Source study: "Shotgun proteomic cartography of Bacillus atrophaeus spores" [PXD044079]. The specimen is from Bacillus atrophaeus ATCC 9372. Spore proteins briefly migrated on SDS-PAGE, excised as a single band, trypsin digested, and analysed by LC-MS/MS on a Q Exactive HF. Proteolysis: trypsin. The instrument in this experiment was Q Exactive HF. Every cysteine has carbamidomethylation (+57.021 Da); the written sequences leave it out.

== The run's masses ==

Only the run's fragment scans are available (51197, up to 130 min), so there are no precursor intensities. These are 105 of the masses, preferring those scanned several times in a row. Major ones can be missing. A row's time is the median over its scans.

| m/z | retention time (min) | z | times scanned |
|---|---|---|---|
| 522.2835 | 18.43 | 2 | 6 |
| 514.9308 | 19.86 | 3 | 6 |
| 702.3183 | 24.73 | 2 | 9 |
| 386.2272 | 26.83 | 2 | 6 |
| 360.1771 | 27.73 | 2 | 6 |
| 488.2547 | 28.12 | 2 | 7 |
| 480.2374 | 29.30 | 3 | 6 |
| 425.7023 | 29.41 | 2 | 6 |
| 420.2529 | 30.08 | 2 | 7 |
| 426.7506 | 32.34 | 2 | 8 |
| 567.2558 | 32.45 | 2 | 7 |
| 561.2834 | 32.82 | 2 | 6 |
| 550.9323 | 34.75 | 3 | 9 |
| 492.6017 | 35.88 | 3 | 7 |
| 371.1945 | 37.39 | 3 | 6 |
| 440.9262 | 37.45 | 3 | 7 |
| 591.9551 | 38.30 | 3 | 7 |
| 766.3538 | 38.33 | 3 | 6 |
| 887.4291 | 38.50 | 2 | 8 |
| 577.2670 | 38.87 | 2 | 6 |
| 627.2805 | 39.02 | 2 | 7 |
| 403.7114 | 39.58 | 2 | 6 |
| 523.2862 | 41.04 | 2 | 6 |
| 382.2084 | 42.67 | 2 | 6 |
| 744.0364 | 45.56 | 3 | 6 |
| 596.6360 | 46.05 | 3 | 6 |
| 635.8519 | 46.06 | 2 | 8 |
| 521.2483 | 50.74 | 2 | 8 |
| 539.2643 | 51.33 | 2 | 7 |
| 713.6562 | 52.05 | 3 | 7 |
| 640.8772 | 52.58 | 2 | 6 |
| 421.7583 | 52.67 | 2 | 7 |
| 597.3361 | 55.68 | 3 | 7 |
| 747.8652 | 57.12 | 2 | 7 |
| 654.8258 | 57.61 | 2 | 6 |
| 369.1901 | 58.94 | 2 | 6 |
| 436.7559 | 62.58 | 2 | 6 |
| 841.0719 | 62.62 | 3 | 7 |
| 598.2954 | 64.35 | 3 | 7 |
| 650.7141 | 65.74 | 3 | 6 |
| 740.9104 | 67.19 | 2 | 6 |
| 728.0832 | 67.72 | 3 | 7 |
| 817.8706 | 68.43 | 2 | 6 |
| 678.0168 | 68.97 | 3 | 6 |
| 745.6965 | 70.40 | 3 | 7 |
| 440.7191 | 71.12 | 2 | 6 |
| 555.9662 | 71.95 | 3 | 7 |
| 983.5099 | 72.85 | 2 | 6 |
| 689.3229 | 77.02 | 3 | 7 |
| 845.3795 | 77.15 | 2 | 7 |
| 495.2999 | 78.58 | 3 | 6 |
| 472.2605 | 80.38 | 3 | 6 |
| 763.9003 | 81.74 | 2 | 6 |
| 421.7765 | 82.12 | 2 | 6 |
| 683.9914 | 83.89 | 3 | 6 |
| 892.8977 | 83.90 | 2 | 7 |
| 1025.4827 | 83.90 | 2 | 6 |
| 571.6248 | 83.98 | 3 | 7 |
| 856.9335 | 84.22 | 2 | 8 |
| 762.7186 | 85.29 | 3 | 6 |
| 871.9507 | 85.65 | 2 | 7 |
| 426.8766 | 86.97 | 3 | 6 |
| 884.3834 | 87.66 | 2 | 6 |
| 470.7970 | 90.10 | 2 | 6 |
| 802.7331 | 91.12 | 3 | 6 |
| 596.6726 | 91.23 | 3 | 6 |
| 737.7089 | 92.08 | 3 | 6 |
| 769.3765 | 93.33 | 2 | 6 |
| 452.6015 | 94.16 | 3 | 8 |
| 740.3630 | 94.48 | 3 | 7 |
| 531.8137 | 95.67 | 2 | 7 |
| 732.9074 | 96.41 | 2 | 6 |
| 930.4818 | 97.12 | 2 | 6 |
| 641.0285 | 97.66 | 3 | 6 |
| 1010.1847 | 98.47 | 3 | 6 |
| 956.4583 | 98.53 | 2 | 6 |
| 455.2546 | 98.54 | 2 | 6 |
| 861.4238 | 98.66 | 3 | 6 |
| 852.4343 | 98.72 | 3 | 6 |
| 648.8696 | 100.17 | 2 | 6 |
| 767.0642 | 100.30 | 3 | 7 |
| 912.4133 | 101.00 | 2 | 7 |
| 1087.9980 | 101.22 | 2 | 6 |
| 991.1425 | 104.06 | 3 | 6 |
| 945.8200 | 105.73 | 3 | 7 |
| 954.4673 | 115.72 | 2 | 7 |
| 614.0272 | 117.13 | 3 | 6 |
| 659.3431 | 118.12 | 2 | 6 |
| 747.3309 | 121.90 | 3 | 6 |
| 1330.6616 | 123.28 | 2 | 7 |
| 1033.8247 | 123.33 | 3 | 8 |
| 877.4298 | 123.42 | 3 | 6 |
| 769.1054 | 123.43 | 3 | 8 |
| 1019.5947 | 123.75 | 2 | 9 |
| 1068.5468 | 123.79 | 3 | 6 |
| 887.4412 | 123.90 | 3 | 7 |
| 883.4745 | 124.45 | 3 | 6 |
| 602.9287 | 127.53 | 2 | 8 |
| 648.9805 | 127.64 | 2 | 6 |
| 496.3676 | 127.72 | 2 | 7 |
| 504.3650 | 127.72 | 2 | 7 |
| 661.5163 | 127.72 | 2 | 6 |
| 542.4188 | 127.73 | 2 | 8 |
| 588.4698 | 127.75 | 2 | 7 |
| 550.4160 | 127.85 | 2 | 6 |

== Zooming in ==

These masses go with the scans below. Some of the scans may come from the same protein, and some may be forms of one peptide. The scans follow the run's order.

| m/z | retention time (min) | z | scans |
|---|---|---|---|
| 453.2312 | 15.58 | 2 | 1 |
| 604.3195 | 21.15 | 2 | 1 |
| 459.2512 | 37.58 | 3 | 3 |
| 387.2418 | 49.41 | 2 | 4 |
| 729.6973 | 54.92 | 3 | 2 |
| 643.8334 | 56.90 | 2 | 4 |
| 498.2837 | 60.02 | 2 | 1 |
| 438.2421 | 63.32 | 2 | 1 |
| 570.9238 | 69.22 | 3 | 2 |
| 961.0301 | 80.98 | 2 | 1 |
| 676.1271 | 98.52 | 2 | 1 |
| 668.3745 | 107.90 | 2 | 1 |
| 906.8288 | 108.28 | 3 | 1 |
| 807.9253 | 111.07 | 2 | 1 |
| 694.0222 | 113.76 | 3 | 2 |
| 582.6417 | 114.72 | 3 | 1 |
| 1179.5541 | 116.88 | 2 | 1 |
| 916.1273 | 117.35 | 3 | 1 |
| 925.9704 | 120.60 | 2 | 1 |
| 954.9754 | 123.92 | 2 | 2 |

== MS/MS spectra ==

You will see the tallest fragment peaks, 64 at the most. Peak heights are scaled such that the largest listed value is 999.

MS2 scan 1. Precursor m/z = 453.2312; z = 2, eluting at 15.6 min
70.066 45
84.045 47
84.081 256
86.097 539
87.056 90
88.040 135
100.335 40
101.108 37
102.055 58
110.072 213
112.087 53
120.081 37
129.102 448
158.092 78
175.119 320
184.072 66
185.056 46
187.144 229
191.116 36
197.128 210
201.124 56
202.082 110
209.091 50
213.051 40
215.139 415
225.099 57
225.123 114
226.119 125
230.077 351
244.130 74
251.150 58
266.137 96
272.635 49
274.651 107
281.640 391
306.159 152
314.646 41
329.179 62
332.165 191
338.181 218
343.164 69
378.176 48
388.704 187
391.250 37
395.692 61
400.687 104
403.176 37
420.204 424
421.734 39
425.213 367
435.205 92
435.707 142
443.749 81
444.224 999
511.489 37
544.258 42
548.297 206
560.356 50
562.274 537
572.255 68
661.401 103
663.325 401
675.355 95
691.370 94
Candidate: ELDKNMR
ID confidence: secure, 99%
Source protein: Acetyl-coenzyme A carboxylase carboxyl transferase subunit beta (accD, A0ABM5LZR9)
Peaks accounted for:
ion	m/z
parent-18(2+)	444.224
imm(L/I)	86.097
y3	420.204
a2	215.139
y5	663.325
y1	175.119
imm(K-17)	84.081
y4	548.297
y5(2+)	332.165
y6(2+)	388.704
y2	306.159
imm(D)	88.040
b2-18	225.123
y4(2+)	274.651
y4-17(2+)	266.137
imm(N)	87.056
y1-17	158.092
int(DK)	244.130
a1	102.055
imm(R-17)	112.087
imm(E-18)	84.045
y3-17	403.176
imm(K)	101.108
Apparently also in the isolation window: NDIHSYR, 2+, precursor 452.72. Ions: b2 230.077, y2 338.181, b3 343.164, y3 425.213, y4 562.274, y5 675.355

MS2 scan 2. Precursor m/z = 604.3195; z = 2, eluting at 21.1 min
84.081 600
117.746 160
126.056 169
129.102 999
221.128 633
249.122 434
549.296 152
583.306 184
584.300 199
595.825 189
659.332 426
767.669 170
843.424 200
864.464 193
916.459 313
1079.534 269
Candidate: KYASVPSEQAK
ID confidence: probable, 90%
Source protein: Acetyl-coenzyme A carboxylase carboxyl transferase subunit beta (accD, A0ABM5LZR9)
Peaks accounted for:
ion	m/z
y1-18	129.102
imm(K-17)	84.081
y6	659.332
y9	916.459
y10	1079.534
b5	549.296

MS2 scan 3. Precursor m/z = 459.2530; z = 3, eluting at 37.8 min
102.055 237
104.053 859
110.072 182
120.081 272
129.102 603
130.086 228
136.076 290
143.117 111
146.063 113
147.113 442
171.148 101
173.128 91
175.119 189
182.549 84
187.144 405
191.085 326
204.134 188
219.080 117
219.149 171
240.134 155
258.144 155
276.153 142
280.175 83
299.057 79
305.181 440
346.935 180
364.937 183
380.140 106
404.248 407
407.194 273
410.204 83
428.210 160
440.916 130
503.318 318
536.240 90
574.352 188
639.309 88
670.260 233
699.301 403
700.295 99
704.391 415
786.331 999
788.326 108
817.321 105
Candidate: EKTSLNEAVVTGK
ID confidence: secure, 99%
Source protein: Acetyl-coenzyme A carboxylase carboxyl transferase subunit beta (accD, A0ABM5LZR9)
Peaks accounted for:
ion	m/z
y1-18	129.102
y1	147.113
y3	305.181
y4	404.248
y5	503.318
a1	102.055
y1-17	130.086
y2	204.134
y6	574.352
b4-18	428.210
b2	258.144
b2-18	240.134
Apparently also in the isolation window: MSYEMEK, 2+, precursor 459.19. Ions: b2 219.080, y2 276.153, y3 407.194, y4 536.240, y5 699.301, y6 786.331

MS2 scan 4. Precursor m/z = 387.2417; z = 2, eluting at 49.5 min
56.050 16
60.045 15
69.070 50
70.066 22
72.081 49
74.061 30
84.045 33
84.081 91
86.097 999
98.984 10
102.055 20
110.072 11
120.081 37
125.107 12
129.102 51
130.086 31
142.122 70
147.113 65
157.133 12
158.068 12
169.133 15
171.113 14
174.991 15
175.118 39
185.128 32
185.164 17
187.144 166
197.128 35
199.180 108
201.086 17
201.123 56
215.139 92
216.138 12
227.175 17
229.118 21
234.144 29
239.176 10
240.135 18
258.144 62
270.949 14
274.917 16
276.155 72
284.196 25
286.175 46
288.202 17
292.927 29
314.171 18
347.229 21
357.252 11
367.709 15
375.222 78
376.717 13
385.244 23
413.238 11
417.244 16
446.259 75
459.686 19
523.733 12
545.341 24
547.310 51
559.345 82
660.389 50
Candidate: ITLAVEK
ID confidence: secure, 99%
Source protein: Acetyl-coenzyme A carboxylase carboxyl transferase subunit beta (accD, A0ABM5LZR9)
Peaks accounted for:
ion	m/z
imm(L/I)	86.097
a2	187.144
b2	215.139
imm(K-17)	84.081
y5	559.345
y3	375.222
y4	446.259
y2	276.155
y1	147.113
y2-18	258.144
int(VE-28)	201.123
y1-18	129.102
y6	660.389
imm(V)	72.081
int(TLA)	286.175
b2-18	197.128
imm(E-18)	84.045
int(LA)	185.128
y1-17	130.086
imm(T)	74.061
int(LAV)	284.196
int(TLAV)	385.244
int(VE)	229.118
imm(E)	102.055
int(AV)	171.113
int(LA-28)	157.133
int(LAVE)	413.238

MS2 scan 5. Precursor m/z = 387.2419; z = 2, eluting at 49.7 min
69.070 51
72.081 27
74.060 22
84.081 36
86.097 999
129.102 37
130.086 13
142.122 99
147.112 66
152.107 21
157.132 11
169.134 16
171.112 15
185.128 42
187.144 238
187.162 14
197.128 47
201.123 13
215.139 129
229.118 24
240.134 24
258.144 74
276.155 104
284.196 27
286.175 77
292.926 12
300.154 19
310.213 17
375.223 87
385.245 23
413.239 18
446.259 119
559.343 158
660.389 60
The same precursor as scan 4 and at about the same time. Recurring here: scan 4's b2, y1, y2, y3, y4, y5 and y6.
Candidate: ITLAVEK
ID confidence: secure, 99%
Source protein: Acetyl-coenzyme A carboxylase carboxyl transferase subunit beta (accD, A0ABM5LZR9)
Peaks accounted for:
ion	m/z
imm(L/I)	86.097
a2	187.144
y5	559.343
b2	215.139
y4	446.259
y2	276.155
y3	375.223
int(TLA)	286.175
y2-18	258.144
y1	147.112
y6	660.389
b2-18	197.128
int(LA)	185.128
y1-18	129.102
imm(K-17)	84.081
int(LAV)	284.196
imm(V)	72.081
int(VE)	229.118
int(TLAV)	385.245
imm(T)	74.060
int(AVE)	300.154
int(LAVE)	413.239
b3-18	310.213
int(AV)	171.112
y1-17	130.086
int(VE-28)	201.123
int(LA-28)	157.132

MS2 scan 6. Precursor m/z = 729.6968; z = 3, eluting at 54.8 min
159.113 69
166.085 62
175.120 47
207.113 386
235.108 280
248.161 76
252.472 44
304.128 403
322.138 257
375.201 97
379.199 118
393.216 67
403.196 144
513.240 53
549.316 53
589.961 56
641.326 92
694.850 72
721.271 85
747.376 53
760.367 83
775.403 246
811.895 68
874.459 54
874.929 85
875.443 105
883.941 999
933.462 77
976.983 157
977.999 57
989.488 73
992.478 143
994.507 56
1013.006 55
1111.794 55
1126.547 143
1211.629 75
Candidate: YASVPSEQAKHDVPEGIMTK
ID confidence: secure, 99%
Source protein: Acetyl-coenzyme A carboxylase carboxyl transferase subunit beta (accD, A0ABM5LZR9)
Peaks accounted for:
ion	m/z
y16(2+)	883.941
b3-18	304.128
a2	207.113
b2	235.108
b3	322.138
y7	775.403
y18(2+)	976.983
b4-18	403.196
y10	1126.547
y3	379.199
y16-17(2+)	875.443
int(PSEQAK)	641.326
y16-18(2+)	874.929
y17(2+)	933.462
y2	248.161
y9	989.488
y8	874.459
y5	549.316

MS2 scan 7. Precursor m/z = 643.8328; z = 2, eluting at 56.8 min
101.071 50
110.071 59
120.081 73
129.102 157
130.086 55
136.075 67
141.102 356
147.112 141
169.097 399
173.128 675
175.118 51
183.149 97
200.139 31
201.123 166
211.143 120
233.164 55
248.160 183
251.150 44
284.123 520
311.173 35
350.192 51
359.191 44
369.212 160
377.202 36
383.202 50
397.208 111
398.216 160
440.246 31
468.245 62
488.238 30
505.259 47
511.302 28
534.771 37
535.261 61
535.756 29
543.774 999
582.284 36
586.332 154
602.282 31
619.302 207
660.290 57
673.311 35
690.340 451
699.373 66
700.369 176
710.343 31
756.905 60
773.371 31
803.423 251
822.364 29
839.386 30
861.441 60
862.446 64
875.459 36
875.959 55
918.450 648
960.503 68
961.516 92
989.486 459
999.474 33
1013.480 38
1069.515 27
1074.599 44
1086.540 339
Candidate: SLPADIANQETK
ID confidence: secure, 99%
Source protein: Damage-inducible protein DinB (BATR1942_03055, A0ABM5LUS4)
Peaks accounted for:
ion	m/z
y10(2+)	543.774
a2	173.128
y8	918.450
int(PAD)	284.123
y9	989.486
y6	690.340
int(PA)	169.097
int(PA-28)	141.102
y10	1086.540
y7	803.423
y5	619.302
y2	248.160
b2	201.123
b4	369.212
y1-18	129.102
y1	147.112
int(LP)	211.143
int(LPAD)	397.208
int(LP-28)	183.149
int(PADIA)	468.245
y10-17(2+)	535.261
y1-17	130.086
imm(Q)	101.071
y4	505.259
y3-18	359.191
y10-18(2+)	534.771
int(PADIAN)	582.284
y3	377.202
y6-17	673.311
y4-17	488.238
y10-17	1069.515

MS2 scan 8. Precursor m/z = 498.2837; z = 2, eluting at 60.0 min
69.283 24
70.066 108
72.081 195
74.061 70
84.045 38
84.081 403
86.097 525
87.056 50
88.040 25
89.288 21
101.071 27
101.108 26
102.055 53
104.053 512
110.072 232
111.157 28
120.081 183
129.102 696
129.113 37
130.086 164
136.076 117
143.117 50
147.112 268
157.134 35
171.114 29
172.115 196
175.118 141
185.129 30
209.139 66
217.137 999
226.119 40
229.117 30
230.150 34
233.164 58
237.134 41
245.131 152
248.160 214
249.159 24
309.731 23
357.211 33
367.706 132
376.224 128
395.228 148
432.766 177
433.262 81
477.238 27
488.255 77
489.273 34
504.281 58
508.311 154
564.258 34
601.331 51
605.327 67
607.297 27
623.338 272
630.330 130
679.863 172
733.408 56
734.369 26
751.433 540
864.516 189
Candidate: MLKDIFTK
ID confidence: secure, 99%
Source protein: Acetyl-coenzyme A carboxylase carboxyl transferase subunit beta (accD, A0ABM5LZR9)
Peaks accounted for:
ion	m/z
a2	217.137
y1-18	129.102
y6	751.433
imm(L/I)	86.097
imm(M)	104.053
imm(K-17)	84.081
y5	623.338
y1	147.112
y2	248.160
y7	864.516
imm(F)	120.081
y7(2+)	432.766
y1-17	130.086
y4	508.311
b2	245.131
y3	395.228
y6-17(2+)	367.706
y6(2+)	376.224
b4	488.255
imm(T)	74.061
y5-18	605.327
int(KDIF)	504.281
b5	601.331
parent-18(2+)	489.273
y2-18	230.150
int(LKD)	357.211
int(DI)	229.117
imm(K)	101.108
imm(D)	88.040

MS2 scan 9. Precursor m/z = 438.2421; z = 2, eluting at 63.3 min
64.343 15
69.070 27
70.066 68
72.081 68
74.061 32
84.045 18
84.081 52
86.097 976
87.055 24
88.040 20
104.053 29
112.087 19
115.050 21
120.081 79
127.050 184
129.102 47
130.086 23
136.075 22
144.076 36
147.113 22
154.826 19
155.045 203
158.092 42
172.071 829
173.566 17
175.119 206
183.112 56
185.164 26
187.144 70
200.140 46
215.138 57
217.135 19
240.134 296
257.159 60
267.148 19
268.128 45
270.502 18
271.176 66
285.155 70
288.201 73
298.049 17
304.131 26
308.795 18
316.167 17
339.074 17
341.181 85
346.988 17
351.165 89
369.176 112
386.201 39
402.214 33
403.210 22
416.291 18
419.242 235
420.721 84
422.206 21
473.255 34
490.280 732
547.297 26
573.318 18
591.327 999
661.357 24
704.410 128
Candidate: GNITAMLR
ID confidence: secure, 99%
Source protein: Damage-inducible protein DinB (BATR1942_03055, A0ABM5LUS4)
Peaks accounted for:
ion	m/z
y5	591.327
imm(L/I)	86.097
b2	172.071
y4	490.280
y3	419.242
y1	175.119
b2-17	155.045
y6	704.410
b4-17	369.176
y2	288.201
b3	285.155
int(IT-28)	187.144
y2-17	271.176
a3	257.159
int(IT)	215.138
b3-17	268.128
y1-17	158.092
b4	386.201
a2	144.076
y4-17	473.255
y3-17	402.214
imm(T)	74.061
imm(M)	104.053
int(TAM)	304.131
imm(N)	87.055
imm(R-17)	112.087
y5-18	573.318
int(AML)	316.167

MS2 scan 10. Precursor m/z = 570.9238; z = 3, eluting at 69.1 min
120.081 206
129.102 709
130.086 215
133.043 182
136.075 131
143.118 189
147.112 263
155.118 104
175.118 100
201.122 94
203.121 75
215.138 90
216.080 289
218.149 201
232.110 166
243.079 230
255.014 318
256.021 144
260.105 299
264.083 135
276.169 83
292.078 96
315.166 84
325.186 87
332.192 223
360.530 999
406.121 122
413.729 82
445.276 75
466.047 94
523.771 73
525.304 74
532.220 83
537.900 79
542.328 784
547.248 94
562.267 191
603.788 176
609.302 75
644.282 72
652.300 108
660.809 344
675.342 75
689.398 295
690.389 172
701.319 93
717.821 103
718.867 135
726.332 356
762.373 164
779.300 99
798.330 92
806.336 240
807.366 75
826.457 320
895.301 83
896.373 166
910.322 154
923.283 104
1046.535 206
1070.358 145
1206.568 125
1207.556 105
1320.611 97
Candidate: VCMNCGYHFPLNAK
ID confidence: secure, 99%
Source protein: Acetyl-coenzyme A carboxylase carboxyl transferase subunit beta (accD, A0ABM5LZR9)
Peaks accounted for:
ion	m/z
y5	542.328
y1-18	129.102
y12(2+)	726.332
y11(2+)	660.809
y7	826.457
b2	260.105
y6	689.398
y1	147.112
y13(2+)	806.336
y3	332.192
y1-17	130.086
imm(F)	120.081
y9	1046.535
y2	218.149
imm(C(cam))	133.043
y10(2+)	603.788
a2	232.110
int(CM-28)	264.083
imm(Y)	136.075
y10	1206.568
int(CMN)	406.121
y11-17(2+)	652.300
y12-17(2+)	717.821
y11	1320.611
int(CM)	292.078
y2-17	201.122
int(PLN)	325.186
y3-17	315.166
y7(2+)	413.729
y13(3+)	537.900
y4	445.276
y5-17	525.304
y9(2+)	523.771

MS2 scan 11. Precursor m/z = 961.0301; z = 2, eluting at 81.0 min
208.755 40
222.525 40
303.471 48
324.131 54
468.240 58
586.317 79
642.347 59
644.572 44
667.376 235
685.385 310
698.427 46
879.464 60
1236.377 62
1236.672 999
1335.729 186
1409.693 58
Candidate: AKEEKVPFIIFTASGGAR
ID confidence: uncertain, 60%
Not ruled out: another sequence or form (uncertain, 40%)
Source protein: Acetyl-coenzyme A carboxylase carboxyl transferase subunit beta (accD, A0ABM5LZR9), if the peptide is right
Peaks accounted for:
ion	m/z
y12	1236.672
b6	685.385
b6-18	667.376
y13	1335.729
b5	586.317
y9	879.464

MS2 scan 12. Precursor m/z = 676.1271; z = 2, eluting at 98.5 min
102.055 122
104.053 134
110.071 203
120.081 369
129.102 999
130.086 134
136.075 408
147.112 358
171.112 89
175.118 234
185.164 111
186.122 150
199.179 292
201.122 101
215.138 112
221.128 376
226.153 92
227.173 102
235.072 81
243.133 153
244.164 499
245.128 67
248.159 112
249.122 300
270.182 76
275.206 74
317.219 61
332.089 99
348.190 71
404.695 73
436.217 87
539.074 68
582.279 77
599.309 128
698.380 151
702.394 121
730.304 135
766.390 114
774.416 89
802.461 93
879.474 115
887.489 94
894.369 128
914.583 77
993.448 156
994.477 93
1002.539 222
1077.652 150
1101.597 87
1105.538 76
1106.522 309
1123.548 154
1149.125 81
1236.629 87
Candidate: no reliable match

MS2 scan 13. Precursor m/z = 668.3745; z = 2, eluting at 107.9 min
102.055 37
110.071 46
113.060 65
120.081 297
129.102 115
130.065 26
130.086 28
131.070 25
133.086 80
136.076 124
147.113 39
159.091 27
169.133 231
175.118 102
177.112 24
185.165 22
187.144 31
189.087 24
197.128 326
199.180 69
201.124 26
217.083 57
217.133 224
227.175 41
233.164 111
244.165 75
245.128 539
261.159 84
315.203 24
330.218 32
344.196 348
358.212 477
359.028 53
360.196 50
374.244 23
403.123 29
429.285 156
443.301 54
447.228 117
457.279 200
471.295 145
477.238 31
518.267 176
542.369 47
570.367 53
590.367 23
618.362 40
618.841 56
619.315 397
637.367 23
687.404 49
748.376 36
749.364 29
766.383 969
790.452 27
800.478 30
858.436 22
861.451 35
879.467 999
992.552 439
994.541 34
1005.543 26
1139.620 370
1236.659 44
Candidate: VPFIIFTASGGAR
ID confidence: secure, 99%
Source protein: Acetyl-coenzyme A carboxylase carboxyl transferase subunit beta (accD, A0ABM5LZR9)
Peaks accounted for:
ion	m/z
y9	879.467
y8	766.383
int(PF)	245.128
int(PFI)	358.212
y10	992.552
y7	619.315
y11	1139.620
b3	344.196
b2	197.128
imm(F)	120.081
a2	169.133
int(PF-28)	217.133
b4	457.279
y6	518.267
a4	429.285
int(PFII)	471.295
y5	447.228
int(FI-28)	233.164
y1	175.118
int(FI)	261.159
int(II-28)	199.180
y12(2+)	618.841
b5	570.367
y4	360.196
a5	542.369
int(II)	227.175
int(PFIIF)	618.362
y8-18	748.376
y9-18	861.451
int(FII)	374.244

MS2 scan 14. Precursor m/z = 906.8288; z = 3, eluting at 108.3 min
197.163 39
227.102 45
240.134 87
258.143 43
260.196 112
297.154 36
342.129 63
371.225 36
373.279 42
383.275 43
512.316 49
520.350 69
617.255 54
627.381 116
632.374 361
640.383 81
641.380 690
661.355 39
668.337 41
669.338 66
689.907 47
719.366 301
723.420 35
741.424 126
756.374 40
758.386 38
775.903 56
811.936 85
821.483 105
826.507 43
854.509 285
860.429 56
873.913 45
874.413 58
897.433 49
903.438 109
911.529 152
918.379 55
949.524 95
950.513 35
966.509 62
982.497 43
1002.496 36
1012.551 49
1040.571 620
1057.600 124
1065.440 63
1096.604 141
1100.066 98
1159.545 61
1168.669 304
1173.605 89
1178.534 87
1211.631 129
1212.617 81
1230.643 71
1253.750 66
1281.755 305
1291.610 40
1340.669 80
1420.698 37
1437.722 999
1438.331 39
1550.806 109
Candidate: RIIEQTIGEKLPEDFQTAEFLLK
ID confidence: secure, 99%
Source protein: Acetyl-coenzyme A carboxylase carboxyl transferase subunit beta (accD, A0ABM5LZR9)
Peaks accounted for:
ion	m/z
y12	1437.722
b11(2+)	641.380
b9	1040.571
b11	1281.755
b10	1168.669
y12(2+)	719.366
b7	854.509
b8	911.529
y9	1096.604
y10	1211.631
b6	741.424
y2	260.196
y13	1550.806
y7	821.483
b19(2+)	1100.066
y8	949.524
b20(2+)	1173.605
int(EK-18)	240.134
b14(2+)	811.936
b5	640.383
y11	1340.669
y4	520.350
a11	1253.750
int(PED)	342.129
y13(2+)	775.903
int(PEDFQ)	617.255
b4	512.316
b12(2+)	689.907
int(PE)	227.102
b3	383.275
int(EK)	258.143
y3	373.279
y12-17	1420.698
b6-18	723.420

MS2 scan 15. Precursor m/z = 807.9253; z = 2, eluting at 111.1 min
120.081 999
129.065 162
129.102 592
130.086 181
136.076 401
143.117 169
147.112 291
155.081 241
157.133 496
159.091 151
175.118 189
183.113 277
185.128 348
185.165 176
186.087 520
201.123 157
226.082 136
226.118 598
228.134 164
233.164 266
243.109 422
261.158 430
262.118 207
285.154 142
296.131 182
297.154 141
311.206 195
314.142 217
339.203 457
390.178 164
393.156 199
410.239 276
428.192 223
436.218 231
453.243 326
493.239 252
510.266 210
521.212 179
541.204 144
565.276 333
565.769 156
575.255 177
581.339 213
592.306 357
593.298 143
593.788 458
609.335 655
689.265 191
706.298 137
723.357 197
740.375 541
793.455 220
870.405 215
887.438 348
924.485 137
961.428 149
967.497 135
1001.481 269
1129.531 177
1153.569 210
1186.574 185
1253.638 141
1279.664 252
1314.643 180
Candidate: unknown

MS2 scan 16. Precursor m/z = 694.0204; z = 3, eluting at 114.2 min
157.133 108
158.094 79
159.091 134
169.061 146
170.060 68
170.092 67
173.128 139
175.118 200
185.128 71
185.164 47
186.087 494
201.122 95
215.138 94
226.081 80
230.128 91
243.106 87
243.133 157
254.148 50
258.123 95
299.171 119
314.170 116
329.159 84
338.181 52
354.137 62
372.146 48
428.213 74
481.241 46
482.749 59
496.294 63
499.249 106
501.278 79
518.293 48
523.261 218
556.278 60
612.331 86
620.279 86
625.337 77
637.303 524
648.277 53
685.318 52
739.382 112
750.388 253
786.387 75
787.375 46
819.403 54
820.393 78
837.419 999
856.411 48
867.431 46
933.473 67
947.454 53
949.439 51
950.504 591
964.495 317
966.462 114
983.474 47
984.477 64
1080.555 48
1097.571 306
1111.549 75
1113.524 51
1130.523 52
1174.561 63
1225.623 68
Candidate: GQLEAIENQFLSLNGQYR
ID confidence: secure, 99%
Source protein: Damage-inducible protein DinB (BATR1942_03055, A0ABM5LUS4)
Peaks accounted for:
ion	m/z
y7	837.419
y8	950.504
y5	637.303
b2	186.087
y9	1097.571
y6	750.388
y4	523.261
y1	175.118
int(LE)	243.133
b2-17	169.061
int(LS-28)	173.128
b3	299.171
int(LEA)	314.170
int(AI-28)	157.133
b5	499.249
int(LS)	201.122
int(LE-28)	215.138
int(NQ)	243.106
y5-17	620.279
b6	612.331
a2	158.094
y7-17	820.393
b4	428.213
int(AI)	185.128
y10	1225.623
y8-17	933.473
y7-18	819.403
y2	338.181
b10-17	1113.524
y9-17	1080.555
b9	983.474
b5-18	481.241

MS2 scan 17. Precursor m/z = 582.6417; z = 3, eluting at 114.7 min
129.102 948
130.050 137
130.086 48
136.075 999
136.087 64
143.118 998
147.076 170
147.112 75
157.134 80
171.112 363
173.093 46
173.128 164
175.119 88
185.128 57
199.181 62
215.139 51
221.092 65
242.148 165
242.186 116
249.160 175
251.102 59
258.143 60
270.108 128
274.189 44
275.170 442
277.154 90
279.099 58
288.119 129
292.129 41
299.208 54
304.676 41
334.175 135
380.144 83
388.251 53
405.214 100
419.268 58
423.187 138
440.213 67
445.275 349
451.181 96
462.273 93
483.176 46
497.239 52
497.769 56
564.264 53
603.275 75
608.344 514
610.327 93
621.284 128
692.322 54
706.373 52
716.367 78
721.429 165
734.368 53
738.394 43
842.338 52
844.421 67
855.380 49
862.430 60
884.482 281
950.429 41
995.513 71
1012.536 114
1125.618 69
Candidate: GIATDYIQYLYGLKQ
ID confidence: secure, 99%
Source protein: Damage-inducible protein DinB (BATR1942_03055, A0ABM5LUS4)
Peaks accounted for:
ion	m/z
imm(Y)	136.075
a2	143.118
y5	608.344
y2	275.170
b2	171.112
y4	445.275
y7	884.482
int(YI-28)	249.160
y1	147.076
y6	721.429
b3	242.148
y1-17	130.050
int(LYG)	334.175
int(ATD)	288.119
int(ATD-18)	270.108
b6	621.284
int(LK)	242.186
y8	1012.536
int(YIQ)	405.214
int(ATDY)	451.181
int(YI)	277.154
int(TDY)	380.144
int(IA-28)	157.134
b7-18	716.367
b6-18	603.275
y8-17	995.513
y9	1125.618
b8-18	844.421
b5-18	440.213
int(YG)	221.092
b8	862.430
y2-17	258.143
int(DY-28)	251.102
int(DY)	279.099
int(IA)	185.128
int(GLK)	299.208
y3	388.251
b7	734.368
int(YLYG)	497.239
a7	706.373
int(AT)	173.093
y5(2+)	304.676
int(QY)	292.129

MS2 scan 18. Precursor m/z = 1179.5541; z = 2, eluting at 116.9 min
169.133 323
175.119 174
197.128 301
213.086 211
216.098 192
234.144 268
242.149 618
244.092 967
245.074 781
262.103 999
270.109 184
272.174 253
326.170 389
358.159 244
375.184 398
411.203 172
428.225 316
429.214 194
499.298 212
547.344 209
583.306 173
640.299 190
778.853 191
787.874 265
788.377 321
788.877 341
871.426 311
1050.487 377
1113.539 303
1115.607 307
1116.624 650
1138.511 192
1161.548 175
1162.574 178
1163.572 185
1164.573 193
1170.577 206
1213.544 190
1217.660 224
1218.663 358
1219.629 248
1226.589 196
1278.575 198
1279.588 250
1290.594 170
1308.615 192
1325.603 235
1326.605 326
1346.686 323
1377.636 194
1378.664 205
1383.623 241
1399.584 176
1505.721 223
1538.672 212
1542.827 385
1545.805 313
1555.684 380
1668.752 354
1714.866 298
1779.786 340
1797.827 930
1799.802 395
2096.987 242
Candidate: ETLGSLLNMHETGGDIEWLQD
ID confidence: uncertain, 60%
Not ruled out: another sequence or form (uncertain, 40%)
Source protein: Acetyl-coenzyme A carboxylase carboxyl transferase subunit beta (accD, A0ABM5LZR9), if the peptide is right
Peaks accounted for:
ion	m/z
y2	262.103
y2-18	244.092
b17	1797.827
y2-17	245.074
y3	375.184
b3-18	326.170
b15	1555.684
int(WLQ)	428.225
y3-17	358.159
b19	2096.987
b15-17	1538.672
b2-18	213.086
int(IEW)	429.214
b12-18	1308.615
int(TGG)	216.098
b6-18	583.306
int(IEW-18)	411.203

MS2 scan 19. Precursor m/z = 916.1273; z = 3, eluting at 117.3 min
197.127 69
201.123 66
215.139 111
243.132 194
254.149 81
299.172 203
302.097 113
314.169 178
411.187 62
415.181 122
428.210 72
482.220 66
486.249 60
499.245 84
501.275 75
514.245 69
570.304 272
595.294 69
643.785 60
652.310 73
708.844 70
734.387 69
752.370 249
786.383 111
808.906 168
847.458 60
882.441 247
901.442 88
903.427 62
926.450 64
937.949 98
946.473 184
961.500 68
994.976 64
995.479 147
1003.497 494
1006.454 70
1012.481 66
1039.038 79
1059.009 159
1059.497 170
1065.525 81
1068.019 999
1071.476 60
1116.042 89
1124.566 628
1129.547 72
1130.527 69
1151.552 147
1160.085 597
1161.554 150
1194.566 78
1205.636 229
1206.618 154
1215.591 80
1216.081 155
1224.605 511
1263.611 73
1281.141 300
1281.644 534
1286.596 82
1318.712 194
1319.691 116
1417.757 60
Against scan 16, the neutral mass is about 666.32 Da heavier. The peaks in common include that scan's b3, b4 and b5.
Candidate: GQLEAIENQFLSLNGQYRDFFTR
ID confidence: secure, 99%
Source protein: Damage-inducible protein DinB (BATR1942_03055, A0ABM5LUS4)
Peaks accounted for:
ion	m/z
y17(2+)	1068.019
y18(2+)	1124.566
y19(2+)	1160.085
y21(2+) 13C	1281.644
y20(2+)	1224.605
y16(2+)	1003.497
y21(2+)	1281.141
y4	570.304
y12(2+)	752.370
y14(2+)	882.441
b3	299.172
int(LE)	243.132
y15(2+)	946.473
int(LEA)	314.169
y17-17(2+)	1059.497
y13(2+)	808.906
y17-18(2+)	1059.009
y20-17(2+)	1216.081
y16-17(2+) 13C	995.479
y19-17(2+)	1151.552
int(LE-28)	215.139
y15-17(2+)	937.949
y18-17(2+)	1116.042
b5	499.245
y10-17	1286.596
y20-18(2+)	1215.591
y10(2+)	652.310
b4	428.210
y11(2+)	708.844
y9(2+)	595.294
b10	1130.527
int(LS)	201.123
b5-17	482.220
y16-17(2+)	994.976
b4-17	411.187

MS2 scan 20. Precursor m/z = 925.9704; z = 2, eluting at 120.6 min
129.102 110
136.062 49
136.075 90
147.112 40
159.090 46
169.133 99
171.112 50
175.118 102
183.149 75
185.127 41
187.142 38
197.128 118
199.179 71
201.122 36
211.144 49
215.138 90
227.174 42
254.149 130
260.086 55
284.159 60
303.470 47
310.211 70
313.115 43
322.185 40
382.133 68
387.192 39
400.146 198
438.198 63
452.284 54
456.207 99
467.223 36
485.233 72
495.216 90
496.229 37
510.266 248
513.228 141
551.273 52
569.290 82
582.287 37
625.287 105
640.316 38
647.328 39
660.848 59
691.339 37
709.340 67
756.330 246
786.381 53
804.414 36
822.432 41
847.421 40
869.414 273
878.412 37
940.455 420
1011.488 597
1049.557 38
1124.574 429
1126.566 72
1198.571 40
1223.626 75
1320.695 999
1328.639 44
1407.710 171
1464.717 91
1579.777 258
Candidate: GTIN[Deamidated]GSPVIAAIMDSTFR
ID confidence: secure, 99%
Source protein: Acetyl-coenzyme A carboxylase carboxyl transferase subunit beta (accD, A0ABM5LZR9)
Peaks accounted for:
ion	m/z
y12	1320.695
y9	1011.488
y10	1124.574
y8	940.455
y7	869.414
y15	1579.777
y4	510.266
y6	756.330
y13	1407.710
b6-18	513.228
b3-18	254.149
int(PV)	197.128
y5	625.287
y1	175.118
int(PV-28)	169.133
int(TI)	215.138
y11	1223.626
int(PVI)	310.211
b8-18	709.340
int(SPV)	284.159
y12(2+)	660.848
int(N[Deamidated]GS)	260.086
int(PVIAA)	452.284
int(IA)	185.127
b9-18	822.432
y2	322.185
b4	387.192
int(TI-28)	187.142

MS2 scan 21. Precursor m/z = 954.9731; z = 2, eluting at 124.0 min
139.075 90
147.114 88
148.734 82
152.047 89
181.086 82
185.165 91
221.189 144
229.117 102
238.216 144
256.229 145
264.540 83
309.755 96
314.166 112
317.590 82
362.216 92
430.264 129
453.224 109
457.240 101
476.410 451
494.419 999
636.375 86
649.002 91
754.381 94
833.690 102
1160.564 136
Candidate: none found

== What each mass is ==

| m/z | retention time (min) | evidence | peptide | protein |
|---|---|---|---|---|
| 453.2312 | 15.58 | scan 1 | ELDKNMR | accD |
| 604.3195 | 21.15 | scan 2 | KYASVPSEQAK | accD |
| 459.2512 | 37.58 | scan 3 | EKTSLNEAVVTGK | accD |
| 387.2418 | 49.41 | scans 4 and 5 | ITLAVEK | accD |
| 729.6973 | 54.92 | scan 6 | YASVPSEQAKHDVPEGIMTK | accD |
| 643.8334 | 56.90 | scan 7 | SLPADIANQETK | Damage-inducible protein DinB (A0ABM5LUS4) |
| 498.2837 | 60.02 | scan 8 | MLKDIFTK | accD |
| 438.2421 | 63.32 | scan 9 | GNITAMLR | Damage-inducible protein DinB (A0ABM5LUS4) |
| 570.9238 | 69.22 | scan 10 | VCMNCGYHFPLNAK | accD |
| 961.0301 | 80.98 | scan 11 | AKEEKVPFIIFTASGGAR (uncertain) | accD, if the peptide is right |
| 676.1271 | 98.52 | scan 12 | unassigned | - |
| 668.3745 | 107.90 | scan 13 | VPFIIFTASGGAR | accD |
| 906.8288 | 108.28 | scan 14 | RIIEQTIGEKLPEDFQTAEFLLK | accD |
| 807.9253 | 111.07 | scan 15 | unassigned | - |
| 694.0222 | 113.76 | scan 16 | GQLEAIENQFLSLNGQYR | Damage-inducible protein DinB (A0ABM5LUS4) |
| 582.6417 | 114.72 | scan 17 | GIATDYIQYLYGLKQ | Damage-inducible protein DinB (A0ABM5LUS4) |
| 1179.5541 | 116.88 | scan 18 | ETLGSLLNMHETGGDIEWLQD (uncertain) | accD, if the peptide is right |
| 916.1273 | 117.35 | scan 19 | GQLEAIENQFLSLNGQYRDFFTR | Damage-inducible protein DinB (A0ABM5LUS4) |
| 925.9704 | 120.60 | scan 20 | GTIN[Deamidated]GSPVIAAIMDSTFR | accD |
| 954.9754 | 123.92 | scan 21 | unassigned | - |

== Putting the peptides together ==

- Scans 1, 2, 3, 4, 5, 6, 8, 10, 13, 14 and 20: 10 peptides of Acetyl-coenzyme A carboxylase carboxyl transferase subunit beta (accD, A0ABM5LZR9). These scans cover residues 1-8, 11-31, 43-63, 102-132, 144-150, 156-168 and 233-255 of its 290 residues. Scans 11 and 18 may belong here too.
- Scans 7, 9, 16, 17 and 19: 5 peptides of Damage-inducible protein DinB (BATR1942_03055, A0ABM5LUS4). These scans cover residues 24-35, 79-101, 139-146 and 152-166 of its 166 residues.